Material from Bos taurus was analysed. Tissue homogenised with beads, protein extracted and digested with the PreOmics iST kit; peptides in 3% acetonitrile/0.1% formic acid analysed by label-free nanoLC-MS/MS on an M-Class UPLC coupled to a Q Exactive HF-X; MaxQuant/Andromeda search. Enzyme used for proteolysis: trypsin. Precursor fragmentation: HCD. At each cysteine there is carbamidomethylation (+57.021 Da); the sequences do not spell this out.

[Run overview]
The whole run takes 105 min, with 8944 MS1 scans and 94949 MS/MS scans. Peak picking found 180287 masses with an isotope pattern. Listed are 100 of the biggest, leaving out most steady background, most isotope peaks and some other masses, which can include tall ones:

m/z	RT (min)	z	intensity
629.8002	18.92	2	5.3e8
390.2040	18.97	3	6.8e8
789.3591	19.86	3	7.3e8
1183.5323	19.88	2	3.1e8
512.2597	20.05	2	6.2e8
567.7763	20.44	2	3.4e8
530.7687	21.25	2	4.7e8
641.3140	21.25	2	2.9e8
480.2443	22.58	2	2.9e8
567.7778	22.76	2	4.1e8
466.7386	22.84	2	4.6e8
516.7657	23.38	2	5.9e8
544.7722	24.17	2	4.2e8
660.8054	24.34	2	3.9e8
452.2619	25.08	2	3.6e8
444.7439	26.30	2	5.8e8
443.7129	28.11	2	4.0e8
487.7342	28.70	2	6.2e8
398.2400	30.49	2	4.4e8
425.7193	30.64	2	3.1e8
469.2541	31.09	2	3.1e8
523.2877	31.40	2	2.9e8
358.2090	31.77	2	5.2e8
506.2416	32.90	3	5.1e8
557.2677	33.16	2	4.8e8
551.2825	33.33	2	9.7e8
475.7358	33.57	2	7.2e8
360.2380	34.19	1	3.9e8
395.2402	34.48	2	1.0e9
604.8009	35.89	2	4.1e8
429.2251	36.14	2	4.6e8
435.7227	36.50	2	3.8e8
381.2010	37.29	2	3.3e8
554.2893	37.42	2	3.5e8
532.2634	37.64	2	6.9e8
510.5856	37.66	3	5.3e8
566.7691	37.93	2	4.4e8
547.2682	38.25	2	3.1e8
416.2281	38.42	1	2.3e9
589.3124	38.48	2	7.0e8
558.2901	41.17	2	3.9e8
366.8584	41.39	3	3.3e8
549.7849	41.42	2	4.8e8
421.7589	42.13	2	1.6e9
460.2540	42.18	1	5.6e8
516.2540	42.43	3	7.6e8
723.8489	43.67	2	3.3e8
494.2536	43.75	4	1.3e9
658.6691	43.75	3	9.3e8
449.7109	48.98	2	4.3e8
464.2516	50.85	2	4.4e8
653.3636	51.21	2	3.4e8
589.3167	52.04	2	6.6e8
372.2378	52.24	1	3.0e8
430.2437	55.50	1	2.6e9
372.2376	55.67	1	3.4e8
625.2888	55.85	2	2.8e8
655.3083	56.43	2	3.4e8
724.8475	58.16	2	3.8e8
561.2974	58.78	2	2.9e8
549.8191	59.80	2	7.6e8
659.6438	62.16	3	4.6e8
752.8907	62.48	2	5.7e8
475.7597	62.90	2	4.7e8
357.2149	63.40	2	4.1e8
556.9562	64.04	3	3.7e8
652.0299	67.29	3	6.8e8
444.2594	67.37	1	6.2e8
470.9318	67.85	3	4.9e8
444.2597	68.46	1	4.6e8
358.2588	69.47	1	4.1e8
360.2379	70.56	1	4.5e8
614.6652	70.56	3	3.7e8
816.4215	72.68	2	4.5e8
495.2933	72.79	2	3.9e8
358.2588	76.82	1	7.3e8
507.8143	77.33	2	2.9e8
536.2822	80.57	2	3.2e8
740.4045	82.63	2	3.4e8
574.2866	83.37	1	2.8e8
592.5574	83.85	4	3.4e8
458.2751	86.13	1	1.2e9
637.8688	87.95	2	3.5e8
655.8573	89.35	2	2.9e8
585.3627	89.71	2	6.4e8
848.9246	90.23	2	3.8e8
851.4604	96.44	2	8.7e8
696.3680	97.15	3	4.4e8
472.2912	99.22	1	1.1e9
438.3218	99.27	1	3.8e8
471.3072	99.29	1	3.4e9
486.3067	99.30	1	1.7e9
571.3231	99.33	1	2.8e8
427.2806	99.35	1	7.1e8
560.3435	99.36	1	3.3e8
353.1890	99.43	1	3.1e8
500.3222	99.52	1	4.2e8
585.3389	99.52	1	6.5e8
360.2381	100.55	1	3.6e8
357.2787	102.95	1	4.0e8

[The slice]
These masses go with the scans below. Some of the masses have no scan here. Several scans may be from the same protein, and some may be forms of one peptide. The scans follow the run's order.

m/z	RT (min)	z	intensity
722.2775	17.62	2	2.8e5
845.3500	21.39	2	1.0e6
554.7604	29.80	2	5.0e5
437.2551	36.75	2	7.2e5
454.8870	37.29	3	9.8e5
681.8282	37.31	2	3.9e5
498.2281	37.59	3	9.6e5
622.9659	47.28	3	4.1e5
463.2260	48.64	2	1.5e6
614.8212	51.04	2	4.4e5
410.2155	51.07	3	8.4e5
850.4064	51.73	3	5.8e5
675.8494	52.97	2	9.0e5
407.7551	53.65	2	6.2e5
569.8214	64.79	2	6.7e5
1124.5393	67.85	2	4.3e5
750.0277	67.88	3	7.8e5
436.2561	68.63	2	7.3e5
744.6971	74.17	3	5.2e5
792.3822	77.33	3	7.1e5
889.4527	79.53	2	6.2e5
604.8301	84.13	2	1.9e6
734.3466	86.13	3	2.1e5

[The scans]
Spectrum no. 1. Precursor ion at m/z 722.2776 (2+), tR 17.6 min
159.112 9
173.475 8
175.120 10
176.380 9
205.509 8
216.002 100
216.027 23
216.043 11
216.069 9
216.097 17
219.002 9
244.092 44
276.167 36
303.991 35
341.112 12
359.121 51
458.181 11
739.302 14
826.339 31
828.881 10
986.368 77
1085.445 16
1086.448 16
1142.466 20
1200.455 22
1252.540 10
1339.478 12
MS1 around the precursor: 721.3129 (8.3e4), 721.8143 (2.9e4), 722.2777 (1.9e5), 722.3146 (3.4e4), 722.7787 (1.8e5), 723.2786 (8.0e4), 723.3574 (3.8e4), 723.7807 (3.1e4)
Leading candidate: NEDVCSCSTDTR (high)
Peak assignments: 175.120 -> y1, 216.097 -> a2, 244.092 -> b2, 276.167 -> y2, 341.112 -> b3-H2O, 359.121 -> b3, 458.181 -> b4, 739.302 -> y6, 826.339 -> y7, 986.368 -> y8, 1085.445 -> y9, 1086.448 -> y9+i, 1200.455 -> y10

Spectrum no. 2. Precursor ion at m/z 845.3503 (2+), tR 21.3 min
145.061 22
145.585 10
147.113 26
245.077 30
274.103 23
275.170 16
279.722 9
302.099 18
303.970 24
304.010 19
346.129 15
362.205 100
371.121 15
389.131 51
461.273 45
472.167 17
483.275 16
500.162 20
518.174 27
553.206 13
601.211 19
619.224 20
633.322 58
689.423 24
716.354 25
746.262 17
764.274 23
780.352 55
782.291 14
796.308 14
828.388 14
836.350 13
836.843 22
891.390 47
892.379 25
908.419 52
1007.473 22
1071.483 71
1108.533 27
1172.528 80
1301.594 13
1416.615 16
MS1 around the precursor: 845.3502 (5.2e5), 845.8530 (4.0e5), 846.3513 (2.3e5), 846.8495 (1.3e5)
Leading candidate: unassigned

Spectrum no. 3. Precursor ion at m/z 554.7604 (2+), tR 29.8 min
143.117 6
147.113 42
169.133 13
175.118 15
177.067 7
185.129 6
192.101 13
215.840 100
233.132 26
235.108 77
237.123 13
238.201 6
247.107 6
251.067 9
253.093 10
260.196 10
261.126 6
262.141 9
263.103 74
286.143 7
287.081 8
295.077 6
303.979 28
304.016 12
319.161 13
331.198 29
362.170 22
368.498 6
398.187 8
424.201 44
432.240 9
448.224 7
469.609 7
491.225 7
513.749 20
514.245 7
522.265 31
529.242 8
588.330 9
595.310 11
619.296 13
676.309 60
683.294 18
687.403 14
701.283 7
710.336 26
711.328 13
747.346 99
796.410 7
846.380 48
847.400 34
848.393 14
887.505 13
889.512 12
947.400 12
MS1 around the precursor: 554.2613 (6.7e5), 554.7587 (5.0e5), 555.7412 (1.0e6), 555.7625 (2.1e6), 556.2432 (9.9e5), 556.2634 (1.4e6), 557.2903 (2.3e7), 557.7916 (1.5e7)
Leading candidate: DFVAGGACPSK (high)
Peak assignments: 147.113 -> y1, 235.108 -> a2, 263.103 -> b2, 331.198 -> y3, 362.170 -> b3, 491.225 -> y4, 529.242 -> b6-H2O, 676.309 -> y7, 747.346 -> y8

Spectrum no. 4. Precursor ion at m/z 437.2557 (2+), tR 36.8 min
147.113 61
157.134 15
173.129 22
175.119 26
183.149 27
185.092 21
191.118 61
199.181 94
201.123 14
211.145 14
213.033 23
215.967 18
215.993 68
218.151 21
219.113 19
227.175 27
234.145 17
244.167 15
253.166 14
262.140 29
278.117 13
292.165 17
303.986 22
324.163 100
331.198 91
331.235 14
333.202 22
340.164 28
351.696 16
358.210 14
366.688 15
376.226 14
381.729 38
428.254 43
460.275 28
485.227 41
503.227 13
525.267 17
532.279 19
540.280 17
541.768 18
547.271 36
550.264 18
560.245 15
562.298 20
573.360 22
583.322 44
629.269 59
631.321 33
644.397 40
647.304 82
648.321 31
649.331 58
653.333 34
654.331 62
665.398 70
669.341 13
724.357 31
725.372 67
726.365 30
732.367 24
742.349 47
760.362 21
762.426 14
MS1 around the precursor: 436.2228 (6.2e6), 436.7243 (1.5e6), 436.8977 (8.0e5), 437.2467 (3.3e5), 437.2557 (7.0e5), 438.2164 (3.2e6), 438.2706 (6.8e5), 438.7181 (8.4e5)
Leading candidate: QTALELAK (fairly high)
Peak assignments: 147.113 -> y1, 201.123 -> y2-NH3, 218.151 -> y2, 331.235 -> y3, 428.254 -> precursor-H2O(2+), 460.275 -> y4, 525.267 -> b5-H2O, 573.360 -> y5, 644.397 -> y6
Probably co-isolated: IRYESLTDPSK, charge 3, m/z 436.90; its peaks: 234.145 -> y2, 331.198 -> y3, 547.271 -> y5, 562.298 -> b4, 649.331 -> b5

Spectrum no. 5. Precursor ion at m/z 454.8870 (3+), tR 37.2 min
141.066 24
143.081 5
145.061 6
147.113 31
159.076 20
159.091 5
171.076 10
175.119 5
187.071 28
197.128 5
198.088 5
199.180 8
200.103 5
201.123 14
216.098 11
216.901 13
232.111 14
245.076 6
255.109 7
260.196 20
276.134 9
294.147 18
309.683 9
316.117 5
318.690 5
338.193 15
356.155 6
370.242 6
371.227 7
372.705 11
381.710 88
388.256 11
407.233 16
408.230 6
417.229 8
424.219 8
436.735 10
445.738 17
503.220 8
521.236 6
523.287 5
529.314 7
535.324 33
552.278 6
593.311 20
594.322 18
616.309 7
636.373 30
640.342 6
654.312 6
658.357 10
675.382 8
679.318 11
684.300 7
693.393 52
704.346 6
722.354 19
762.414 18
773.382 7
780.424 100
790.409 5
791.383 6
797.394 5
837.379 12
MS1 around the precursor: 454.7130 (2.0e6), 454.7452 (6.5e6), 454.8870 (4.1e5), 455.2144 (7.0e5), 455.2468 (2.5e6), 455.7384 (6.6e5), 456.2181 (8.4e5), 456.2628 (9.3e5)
Leading candidate: SQWNNDNPLFK (fairly high)
Peak assignments: 147.113 -> y1, 159.091 -> immonium W, 198.088 -> b2-H2O, 216.098 -> b2, 309.683 -> y5(2+), 424.219 -> y7(2+)
Probably co-isolated: ADEWLM(ox)K, charge 2, m/z 454.71; its peaks: 187.071 -> b2, 294.147 -> y2, 316.117 -> b3, 407.233 -> y3, 593.311 -> y4, 722.354 -> y5, 837.379 -> y6

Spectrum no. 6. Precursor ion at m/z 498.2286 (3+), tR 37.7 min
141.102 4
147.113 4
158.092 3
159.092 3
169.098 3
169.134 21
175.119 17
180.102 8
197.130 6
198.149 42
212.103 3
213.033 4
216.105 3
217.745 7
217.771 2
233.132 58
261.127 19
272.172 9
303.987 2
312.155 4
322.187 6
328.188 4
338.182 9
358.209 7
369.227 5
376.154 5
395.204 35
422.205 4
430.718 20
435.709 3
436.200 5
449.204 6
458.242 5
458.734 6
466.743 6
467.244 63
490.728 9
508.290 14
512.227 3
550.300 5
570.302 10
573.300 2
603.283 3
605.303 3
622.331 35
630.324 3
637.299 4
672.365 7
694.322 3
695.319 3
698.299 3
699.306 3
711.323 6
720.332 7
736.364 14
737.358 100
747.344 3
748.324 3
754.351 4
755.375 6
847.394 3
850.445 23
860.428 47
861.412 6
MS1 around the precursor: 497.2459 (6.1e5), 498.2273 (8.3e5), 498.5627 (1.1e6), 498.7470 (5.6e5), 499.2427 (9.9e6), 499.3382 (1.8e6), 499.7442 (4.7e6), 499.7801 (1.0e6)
Leading candidate: AGEEDHVYSFPNK (fairly high)
Peak assignments: 147.113 -> y1, 358.209 -> y3, 711.323 -> y12(2+), 737.358 -> y6-H2O, 755.375 -> y6

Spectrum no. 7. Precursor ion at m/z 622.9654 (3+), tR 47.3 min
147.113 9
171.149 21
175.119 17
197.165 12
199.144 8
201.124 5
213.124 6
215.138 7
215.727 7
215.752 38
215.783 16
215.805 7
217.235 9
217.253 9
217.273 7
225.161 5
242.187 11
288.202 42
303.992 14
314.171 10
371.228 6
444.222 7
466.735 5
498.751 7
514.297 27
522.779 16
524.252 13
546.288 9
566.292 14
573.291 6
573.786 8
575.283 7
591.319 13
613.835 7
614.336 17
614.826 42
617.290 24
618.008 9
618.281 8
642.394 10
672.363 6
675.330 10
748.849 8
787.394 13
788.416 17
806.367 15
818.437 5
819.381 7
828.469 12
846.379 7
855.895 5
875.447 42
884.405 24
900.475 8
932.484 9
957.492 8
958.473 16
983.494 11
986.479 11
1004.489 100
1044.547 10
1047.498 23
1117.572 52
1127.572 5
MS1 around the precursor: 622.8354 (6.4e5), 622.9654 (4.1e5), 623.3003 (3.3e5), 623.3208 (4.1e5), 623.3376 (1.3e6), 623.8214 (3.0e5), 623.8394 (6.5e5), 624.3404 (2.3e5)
Leading candidate: VGVDSDQEHLGIPESER (fairly high)
Peak assignments: 175.119 -> y1, 575.283 -> y10-NH3(2+), 617.290 -> y5, 748.849 -> y13(2+), 787.394 -> y7, 806.367 -> y14(2+), 855.895 -> y15(2+), 884.405 -> y16(2+), 900.475 -> y8
Probably co-isolated: KIESLEEEIR, charge 2, m/z 623.34; its peaks: 242.187 -> b2, 288.202 -> y2, 371.228 -> b3, 546.288 -> y4, 675.330 -> y5, 788.416 -> y6, 875.447 -> y7, 958.473 -> b8, 1004.489 -> y8, 1117.572 -> y9

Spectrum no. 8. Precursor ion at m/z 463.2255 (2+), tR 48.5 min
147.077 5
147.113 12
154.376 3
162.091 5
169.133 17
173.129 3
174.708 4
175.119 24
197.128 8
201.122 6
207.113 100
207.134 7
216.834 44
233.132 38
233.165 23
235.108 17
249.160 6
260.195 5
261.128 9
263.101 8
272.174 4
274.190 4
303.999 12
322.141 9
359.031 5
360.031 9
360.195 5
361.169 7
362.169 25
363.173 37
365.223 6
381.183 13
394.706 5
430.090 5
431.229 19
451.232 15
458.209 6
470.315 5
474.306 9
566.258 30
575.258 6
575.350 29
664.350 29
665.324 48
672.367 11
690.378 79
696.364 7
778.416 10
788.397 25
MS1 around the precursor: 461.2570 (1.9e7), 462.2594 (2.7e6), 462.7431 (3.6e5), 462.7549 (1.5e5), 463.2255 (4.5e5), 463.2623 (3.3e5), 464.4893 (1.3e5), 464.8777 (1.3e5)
Leading candidate: M(ox)LVDFER (high)
Peak assignments: 175.119 -> y1, 197.128 -> b2-CH4SO, 233.132 -> a2, 261.128 -> b2, 360.195 -> b3, 362.169 -> int(VDF), 431.229 -> precursor-CH4SO(2+), 451.232 -> y3, 566.258 -> y4, 665.324 -> y5, 778.416 -> y6

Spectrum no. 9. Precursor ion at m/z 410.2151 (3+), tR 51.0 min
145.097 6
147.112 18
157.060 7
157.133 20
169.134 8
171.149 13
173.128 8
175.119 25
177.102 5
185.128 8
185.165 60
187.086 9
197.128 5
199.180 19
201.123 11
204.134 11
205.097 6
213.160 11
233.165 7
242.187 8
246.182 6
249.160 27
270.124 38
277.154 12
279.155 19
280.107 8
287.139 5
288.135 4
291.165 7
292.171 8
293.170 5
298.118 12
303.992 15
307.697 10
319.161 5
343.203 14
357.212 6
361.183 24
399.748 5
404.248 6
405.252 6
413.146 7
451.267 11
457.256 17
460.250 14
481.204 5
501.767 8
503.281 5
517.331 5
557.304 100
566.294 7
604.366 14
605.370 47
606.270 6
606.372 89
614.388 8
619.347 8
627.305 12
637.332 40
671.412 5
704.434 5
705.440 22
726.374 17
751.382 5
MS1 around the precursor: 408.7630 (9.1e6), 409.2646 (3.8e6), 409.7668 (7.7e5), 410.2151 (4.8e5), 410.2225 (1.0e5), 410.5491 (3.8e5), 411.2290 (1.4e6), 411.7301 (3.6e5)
Leading candidate: EWDLKPVADR (high)
Peak assignments: 175.119 -> y1, 279.155 -> y5(2+), 288.135 -> a2, 298.118 -> b2-H2O, 343.203 -> y6(2+), 357.212 -> int(DLK), 361.183 -> y3, 399.748 -> y7(2+), 413.146 -> b3-H2O, 457.256 -> y8(2+), 460.250 -> y4, 557.304 -> y5, 751.382 -> b6-H2O

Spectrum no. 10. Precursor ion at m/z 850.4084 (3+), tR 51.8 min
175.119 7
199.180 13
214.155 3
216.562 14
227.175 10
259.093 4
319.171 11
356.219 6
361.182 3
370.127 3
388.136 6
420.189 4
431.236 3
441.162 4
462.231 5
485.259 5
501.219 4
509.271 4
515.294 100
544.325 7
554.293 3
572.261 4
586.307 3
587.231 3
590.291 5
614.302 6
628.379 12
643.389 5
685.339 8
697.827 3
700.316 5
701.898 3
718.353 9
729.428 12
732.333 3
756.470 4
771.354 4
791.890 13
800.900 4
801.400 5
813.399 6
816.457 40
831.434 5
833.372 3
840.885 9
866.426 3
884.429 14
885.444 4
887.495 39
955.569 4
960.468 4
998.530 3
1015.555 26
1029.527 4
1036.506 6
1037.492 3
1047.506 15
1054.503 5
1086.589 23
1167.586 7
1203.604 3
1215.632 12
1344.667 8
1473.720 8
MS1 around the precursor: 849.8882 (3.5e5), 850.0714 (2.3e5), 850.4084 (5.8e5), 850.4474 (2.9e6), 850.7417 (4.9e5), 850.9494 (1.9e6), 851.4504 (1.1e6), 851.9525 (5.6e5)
Leading candidate: EREM(ox)VATQQEM(ox)NDAQLVLQQR (fairly high)
Peak assignments: 175.119 -> y1, 431.236 -> y3, 544.325 -> y4, 643.389 -> y5, 732.333 -> b6, 756.470 -> y6, 833.372 -> b7, 955.569 -> y8
Probably co-isolated: LIEEEAQASTIPVGSR, charge 2, m/z 850.45; its peaks: 227.175 -> b2, 319.171 -> y3, 356.219 -> b3, 485.259 -> b4, 515.294 -> y5, 614.302 -> b5, 628.379 -> y6, 685.339 -> b6, 729.428 -> y7, 813.399 -> b7, 816.457 -> y8, 887.495 -> y9, 1015.555 -> y10, 1086.589 -> y11, 1215.632 -> y12, 1344.667 -> y13, 1473.720 -> y14

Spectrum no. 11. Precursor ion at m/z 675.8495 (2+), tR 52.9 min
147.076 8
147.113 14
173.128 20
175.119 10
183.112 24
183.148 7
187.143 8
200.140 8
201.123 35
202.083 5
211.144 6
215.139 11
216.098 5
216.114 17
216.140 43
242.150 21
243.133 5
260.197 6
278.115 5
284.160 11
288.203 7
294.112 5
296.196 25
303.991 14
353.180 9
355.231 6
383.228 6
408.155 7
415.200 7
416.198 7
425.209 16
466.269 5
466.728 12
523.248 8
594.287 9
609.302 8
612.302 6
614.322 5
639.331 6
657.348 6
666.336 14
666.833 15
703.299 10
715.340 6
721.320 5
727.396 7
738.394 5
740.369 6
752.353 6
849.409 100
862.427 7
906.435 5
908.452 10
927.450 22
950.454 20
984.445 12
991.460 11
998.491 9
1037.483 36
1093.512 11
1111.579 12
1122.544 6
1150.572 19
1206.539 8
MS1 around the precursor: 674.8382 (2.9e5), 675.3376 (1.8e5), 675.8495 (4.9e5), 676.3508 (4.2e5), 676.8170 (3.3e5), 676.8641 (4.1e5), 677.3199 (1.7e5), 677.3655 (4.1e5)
Leading candidate: VTLSTPGTAGFGDK (high)
Peak assignments: 147.113 -> y1, 173.128 -> a2, 183.112 -> b2-H2O, 187.143 -> int(TL-CO), 201.123 -> b2, 215.139 -> int(TL), 296.196 -> b3-H2O, 383.228 -> b4-H2O, 416.198 -> y9-H2O(2+), 425.209 -> y9(2+), 466.728 -> y10-H2O(2+), 523.248 -> y5, 594.287 -> y6, 666.833 -> precursor-H2O(2+), 752.353 -> y8, 849.409 -> y9, 950.454 -> y10, 1037.483 -> y11, 1150.572 -> y12

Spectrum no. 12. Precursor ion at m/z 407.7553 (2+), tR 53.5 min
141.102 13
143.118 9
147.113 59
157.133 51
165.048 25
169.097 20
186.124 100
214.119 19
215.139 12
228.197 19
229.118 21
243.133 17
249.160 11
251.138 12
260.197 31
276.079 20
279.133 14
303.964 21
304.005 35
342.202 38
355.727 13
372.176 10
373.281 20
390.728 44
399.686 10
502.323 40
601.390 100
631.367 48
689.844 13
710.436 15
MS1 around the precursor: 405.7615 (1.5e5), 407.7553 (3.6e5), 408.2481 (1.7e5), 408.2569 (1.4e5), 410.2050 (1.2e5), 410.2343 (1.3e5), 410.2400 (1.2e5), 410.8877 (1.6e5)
Leading candidate: NVVELIK (high)
Peak assignments: 147.113 -> y1, 186.124 -> a2, 214.119 -> b2, 215.139 -> int(EL-CO), 229.118 -> int(VE), 243.133 -> int(EL), 260.197 -> y2, 342.202 -> int(VEL), 373.281 -> y3, 502.323 -> y4, 601.390 -> y5

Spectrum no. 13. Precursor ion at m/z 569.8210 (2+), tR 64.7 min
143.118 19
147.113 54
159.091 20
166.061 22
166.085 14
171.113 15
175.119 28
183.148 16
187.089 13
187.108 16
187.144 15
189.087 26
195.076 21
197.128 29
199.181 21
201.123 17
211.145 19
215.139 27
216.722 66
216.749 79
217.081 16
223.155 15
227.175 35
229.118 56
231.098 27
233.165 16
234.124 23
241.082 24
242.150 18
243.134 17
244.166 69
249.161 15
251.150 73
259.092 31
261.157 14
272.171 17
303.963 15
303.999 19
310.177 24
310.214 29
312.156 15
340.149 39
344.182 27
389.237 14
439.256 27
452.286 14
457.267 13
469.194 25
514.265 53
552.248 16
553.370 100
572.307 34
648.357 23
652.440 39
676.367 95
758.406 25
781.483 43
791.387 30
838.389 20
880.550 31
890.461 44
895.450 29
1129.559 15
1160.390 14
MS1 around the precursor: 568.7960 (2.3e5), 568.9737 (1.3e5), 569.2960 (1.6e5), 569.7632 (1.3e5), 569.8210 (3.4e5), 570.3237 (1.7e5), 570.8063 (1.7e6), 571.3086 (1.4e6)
Leading candidate: EEVEVPVLPK (high)
Peak assignments: 147.113 -> y1, 231.098 -> a2, 241.082 -> b2-H2O, 244.166 -> y2, 259.092 -> b2, 310.214 -> int(PVL), 340.149 -> b3-H2O, 469.194 -> b4-H2O, 553.370 -> y5, 652.440 -> y6, 781.483 -> y7, 880.550 -> y8

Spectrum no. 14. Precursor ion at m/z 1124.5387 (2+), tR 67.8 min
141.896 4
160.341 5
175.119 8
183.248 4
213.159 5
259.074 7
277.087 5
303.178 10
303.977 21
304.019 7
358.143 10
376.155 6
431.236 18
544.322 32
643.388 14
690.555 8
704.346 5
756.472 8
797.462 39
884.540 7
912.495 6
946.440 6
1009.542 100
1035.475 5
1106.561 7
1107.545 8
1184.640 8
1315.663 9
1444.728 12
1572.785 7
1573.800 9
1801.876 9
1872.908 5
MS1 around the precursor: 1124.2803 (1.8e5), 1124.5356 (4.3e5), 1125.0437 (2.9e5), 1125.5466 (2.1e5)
Relative to scan 10, the neutral mass is about 301.14 Da lighter. The peaks in common include that scan's y1, y3, y4, y5 and y6.
Leading candidate: EM(ox)VATQQEMNDAQLVLQQR (high)
Peak assignments: 175.119 -> y1, 213.159 -> int(LV), 259.074 -> b2-H2O, 277.087 -> b2, 303.178 -> y2, 358.143 -> b3-H2O, 376.155 -> b3, 431.236 -> y3, 544.322 -> y4, 643.388 -> y5, 756.472 -> y6, 884.540 -> y7, 1184.640 -> y10, 1315.663 -> y11, 1444.728 -> y12, 1572.785 -> y13, 1573.800 -> y13+i, 1801.876 -> y15, 1872.908 -> y16

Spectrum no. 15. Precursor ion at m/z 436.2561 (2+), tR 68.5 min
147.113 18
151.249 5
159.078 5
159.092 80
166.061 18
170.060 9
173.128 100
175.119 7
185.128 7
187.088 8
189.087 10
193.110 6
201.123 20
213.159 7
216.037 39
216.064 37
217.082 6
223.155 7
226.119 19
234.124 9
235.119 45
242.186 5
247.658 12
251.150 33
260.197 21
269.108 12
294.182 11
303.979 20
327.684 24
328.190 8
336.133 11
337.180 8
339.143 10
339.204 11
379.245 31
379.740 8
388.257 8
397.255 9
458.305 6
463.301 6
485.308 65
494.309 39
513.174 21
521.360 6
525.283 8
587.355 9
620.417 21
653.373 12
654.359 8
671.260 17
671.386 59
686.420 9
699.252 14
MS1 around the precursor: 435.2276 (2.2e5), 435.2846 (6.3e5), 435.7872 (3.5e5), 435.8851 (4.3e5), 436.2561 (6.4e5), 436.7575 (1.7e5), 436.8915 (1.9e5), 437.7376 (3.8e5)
Leading candidate: SLWPQIK (high)
Peak assignments: 147.113 -> y1, 159.092 -> immonium W, 173.128 -> a2, 201.123 -> b2, 226.119 -> int(PQ), 242.186 -> y2-H2O, 260.197 -> y2, 327.684 -> y5-NH3(2+), 339.204 -> int(PQI), 388.257 -> y3, 485.308 -> y4, 525.283 -> int(LWPQ), 654.359 -> y5-NH3, 671.386 -> y5
Probably co-isolated: HMEDWIPHLK, charge 3, m/z 435.89; its peaks: 269.108 -> b2, 397.255 -> y3, 494.309 -> y4, 513.174 -> b4, 699.252 -> b5

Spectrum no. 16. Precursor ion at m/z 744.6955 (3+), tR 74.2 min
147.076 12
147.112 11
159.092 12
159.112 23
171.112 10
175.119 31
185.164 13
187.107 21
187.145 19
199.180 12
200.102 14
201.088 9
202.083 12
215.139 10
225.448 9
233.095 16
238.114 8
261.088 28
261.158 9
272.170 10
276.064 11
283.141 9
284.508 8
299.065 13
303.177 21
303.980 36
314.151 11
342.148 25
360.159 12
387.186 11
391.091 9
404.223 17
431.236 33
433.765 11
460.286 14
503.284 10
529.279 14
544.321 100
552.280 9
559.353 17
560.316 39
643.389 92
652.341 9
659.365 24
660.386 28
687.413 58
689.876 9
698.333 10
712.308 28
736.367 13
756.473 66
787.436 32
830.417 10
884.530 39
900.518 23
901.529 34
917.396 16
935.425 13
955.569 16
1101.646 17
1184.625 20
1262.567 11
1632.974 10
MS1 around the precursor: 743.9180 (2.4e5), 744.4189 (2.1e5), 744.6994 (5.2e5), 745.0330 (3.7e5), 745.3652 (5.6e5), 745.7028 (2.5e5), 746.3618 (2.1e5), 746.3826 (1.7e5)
Relative to scan 14, this peptide measures about 16.00 Da lighter. Recurring here: scan 14's y1, y2, y3, y4, y5, y6 and y7. Moved by the same mass: scan 14's b2 to 261.088, b3 to 360.159.
Leading candidate: EMVATQQEMNDAQLVLQQR (high)
Peak assignments: 175.119 -> y1, 233.095 -> a2, 261.088 -> b2, 303.177 -> y2, 342.148 -> b3-H2O, 360.159 -> b3, 431.236 -> y3, 544.321 -> y4, 643.389 -> y5, 756.473 -> y6, 884.530 -> y7, 917.396 -> b8, 955.569 -> y8

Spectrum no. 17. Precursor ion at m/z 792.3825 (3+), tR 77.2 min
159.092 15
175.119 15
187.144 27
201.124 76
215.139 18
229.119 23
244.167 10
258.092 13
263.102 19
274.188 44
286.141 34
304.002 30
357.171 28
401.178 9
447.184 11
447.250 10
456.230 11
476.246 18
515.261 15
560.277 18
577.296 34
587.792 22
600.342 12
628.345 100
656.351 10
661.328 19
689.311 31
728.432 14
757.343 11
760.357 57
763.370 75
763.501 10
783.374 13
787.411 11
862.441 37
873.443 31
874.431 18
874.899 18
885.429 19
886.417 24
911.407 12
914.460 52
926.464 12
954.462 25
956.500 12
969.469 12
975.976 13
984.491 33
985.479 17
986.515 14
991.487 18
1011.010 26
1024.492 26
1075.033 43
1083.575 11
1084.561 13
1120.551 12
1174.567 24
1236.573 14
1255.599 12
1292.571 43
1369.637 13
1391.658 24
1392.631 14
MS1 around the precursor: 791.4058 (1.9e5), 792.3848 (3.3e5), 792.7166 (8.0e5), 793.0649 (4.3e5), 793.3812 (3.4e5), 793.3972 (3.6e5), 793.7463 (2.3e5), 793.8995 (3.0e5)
Leading candidate: GRTEAIPCVVGDEEVWTSDVR (high)
Peak assignments: 159.092 -> immonium W, 175.119 -> y1, 274.188 -> y2, 456.230 -> int(PCVV), 476.246 -> y4, 515.261 -> b5, 560.277 -> y5-NH3, 577.296 -> y5, 628.345 -> b6, 757.343 -> b14(2+), 763.370 -> y6, 862.441 -> y7, 885.429 -> b8, 956.500 -> a9, 984.491 -> b9, 991.487 -> y8, 1083.575 -> b10, 1255.599 -> b12, 1292.571 -> y11, 1391.658 -> y12

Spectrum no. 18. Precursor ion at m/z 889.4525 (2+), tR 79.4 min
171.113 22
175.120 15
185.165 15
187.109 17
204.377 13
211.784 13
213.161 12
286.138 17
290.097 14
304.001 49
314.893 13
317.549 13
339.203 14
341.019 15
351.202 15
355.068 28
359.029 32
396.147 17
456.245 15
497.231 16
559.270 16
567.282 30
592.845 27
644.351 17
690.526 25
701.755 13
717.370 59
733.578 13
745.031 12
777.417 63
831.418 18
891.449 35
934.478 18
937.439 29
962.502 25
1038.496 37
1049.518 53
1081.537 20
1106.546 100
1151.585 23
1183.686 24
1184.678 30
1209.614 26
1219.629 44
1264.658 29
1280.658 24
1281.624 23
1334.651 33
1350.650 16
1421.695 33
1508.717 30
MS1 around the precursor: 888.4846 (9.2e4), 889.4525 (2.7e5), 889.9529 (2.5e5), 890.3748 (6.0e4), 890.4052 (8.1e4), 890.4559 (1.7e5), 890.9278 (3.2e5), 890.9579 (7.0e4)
Leading candidate: IGVSSDLGSANPLSEGFK (high)
Peak assignments: 171.113 -> b2, 187.109 -> int(VS), 286.138 -> int(DLG), 290.097 -> int(SSD), 339.203 -> b4-H2O, 351.202 -> y3, 559.270 -> b6, 567.282 -> y5, 777.417 -> y7, 891.449 -> y8, 962.502 -> y9, 1049.518 -> y10, 1081.537 -> b12-NH3, 1106.546 -> y11, 1219.629 -> y12, 1280.658 -> b14-H2O, 1281.624 -> b14-NH3, 1334.651 -> y13, 1421.695 -> y14, 1508.717 -> y15

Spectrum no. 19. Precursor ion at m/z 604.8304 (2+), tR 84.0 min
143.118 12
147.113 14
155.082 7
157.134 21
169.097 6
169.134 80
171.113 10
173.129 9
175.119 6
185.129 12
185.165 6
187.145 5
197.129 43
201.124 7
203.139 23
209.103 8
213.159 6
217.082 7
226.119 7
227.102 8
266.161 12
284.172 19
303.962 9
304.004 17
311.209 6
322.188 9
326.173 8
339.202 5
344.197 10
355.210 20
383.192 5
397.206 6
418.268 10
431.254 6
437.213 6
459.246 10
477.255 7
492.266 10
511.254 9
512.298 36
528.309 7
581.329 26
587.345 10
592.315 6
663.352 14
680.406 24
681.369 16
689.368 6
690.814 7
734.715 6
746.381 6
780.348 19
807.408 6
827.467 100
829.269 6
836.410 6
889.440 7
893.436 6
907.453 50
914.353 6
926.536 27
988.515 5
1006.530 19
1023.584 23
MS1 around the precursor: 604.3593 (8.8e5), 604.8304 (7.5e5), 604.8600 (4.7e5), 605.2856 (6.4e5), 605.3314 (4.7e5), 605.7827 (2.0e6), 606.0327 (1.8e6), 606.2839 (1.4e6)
Leading candidate: GLGPGEVAPEVAL (high)
Peak assignments: 143.118 -> a2, 171.113 -> b2, 185.129 -> y2-H2O, 203.139 -> y2, 326.173 -> int(PEV), 431.254 -> y4, 511.254 -> b6, 528.309 -> y5, 581.329 -> y6-H2O, 592.315 -> b7-H2O, 663.352 -> b8-H2O, 680.406 -> y7-H2O, 681.369 -> b8, 827.467 -> y8, 889.440 -> b10-H2O, 907.453 -> b10, 988.515 -> b11-H2O, 1006.530 -> b11

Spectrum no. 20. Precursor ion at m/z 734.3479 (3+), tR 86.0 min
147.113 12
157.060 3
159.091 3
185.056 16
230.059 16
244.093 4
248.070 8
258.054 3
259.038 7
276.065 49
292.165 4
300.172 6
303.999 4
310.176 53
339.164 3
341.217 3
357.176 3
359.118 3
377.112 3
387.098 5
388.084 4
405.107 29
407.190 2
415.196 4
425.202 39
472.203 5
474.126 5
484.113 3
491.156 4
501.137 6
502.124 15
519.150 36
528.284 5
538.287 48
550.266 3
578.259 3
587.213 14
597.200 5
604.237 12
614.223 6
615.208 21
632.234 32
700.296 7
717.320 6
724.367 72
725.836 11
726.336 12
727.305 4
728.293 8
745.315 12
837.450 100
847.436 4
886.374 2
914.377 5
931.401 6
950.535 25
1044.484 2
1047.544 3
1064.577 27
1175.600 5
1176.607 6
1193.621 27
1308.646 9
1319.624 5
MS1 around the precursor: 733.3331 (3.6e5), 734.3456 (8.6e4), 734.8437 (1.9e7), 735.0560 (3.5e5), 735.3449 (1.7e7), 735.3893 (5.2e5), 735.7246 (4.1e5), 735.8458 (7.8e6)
Leading candidate: no reliable match

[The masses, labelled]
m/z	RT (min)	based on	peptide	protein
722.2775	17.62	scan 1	NEDVCSCSTDTR	NUP153
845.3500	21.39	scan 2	unknown	-
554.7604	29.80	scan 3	DFVAGGACPSK	RDH13
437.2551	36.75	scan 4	QTALELAK	RDH13
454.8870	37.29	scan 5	SQWNNDNPLFK	ITGB2
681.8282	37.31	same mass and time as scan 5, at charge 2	SQWNNDNPLFK	ITGB2
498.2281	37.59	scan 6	AGEEDHVYSFPNK	PXN
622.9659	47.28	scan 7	VGVDSDQEHLGIPESER	SLC9A6
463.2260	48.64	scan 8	M(ox)LVDFER	MECR
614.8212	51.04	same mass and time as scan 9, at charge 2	EWDLKPVADR	ALDH4A1
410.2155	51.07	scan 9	EWDLKPVADR	ALDH4A1
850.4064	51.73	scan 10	EREM(ox)VATQQEM(ox)NDAQLVLQQR	NDUFB7
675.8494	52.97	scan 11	VTLSTPGTAGFGDK	NUP153
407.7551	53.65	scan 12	NVVELIK	ITGB2
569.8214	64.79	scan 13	EEVEVPVLPK	NUP153
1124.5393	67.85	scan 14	EM(ox)VATQQEMNDAQLVLQQR	NDUFB7
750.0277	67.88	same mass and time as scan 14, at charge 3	EM(ox)VATQQEMNDAQLVLQQR	NDUFB7
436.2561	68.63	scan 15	SLWPQIK	ALDH4A1
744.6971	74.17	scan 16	EMVATQQEMNDAQLVLQQR	NDUFB7
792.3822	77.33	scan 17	GRTEAIPCVVGDEEVWTSDVR	ALDH4A1
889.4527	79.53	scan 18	IGVSSDLGSANPLSEGFK	NUP153
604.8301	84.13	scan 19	GLGPGEVAPEVAL	NDUFB7
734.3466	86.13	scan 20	unknown	-

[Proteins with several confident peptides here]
- Scans 1, 11, 13 and 18: 4 peptides of Nuclear pore complex protein Nup153 (NUP153, A0A3Q1MAS6). These scans cover residues 63-74, 466-475, 707-720 and 936-953 of its 1480 residues.
- Scans 3 and 4: 2 peptides of Retinol dehydrogenase 13 (RDH13, A0AAA9SGR5). These scans cover residues 23-33 and 53-60 of its 472 residues.
- Scans 5 and 12: 2 peptides of Integrin beta-2 (ITGB2, P32592). These scans cover residues 351-357 and 745-755 of its 769 residues.
- Scans 9, 15 and 17: 3 peptides of Delta-1-pyrroline-5-carboxylate dehydrogenase, mitochondrial (ALDH4A1, A7YWE4). These scans cover residues 59-79, 115-124 and 359-365 of its 563 residues.
- Scans 10, 14, 16 and 19: 3 peptides of NADH dehydrogenase [ubiquinone] 1 beta subcomplex subunit 7 (NDUFB7, Q02368). These scans cover residues 36-56 and 125-137 of its 137 residues.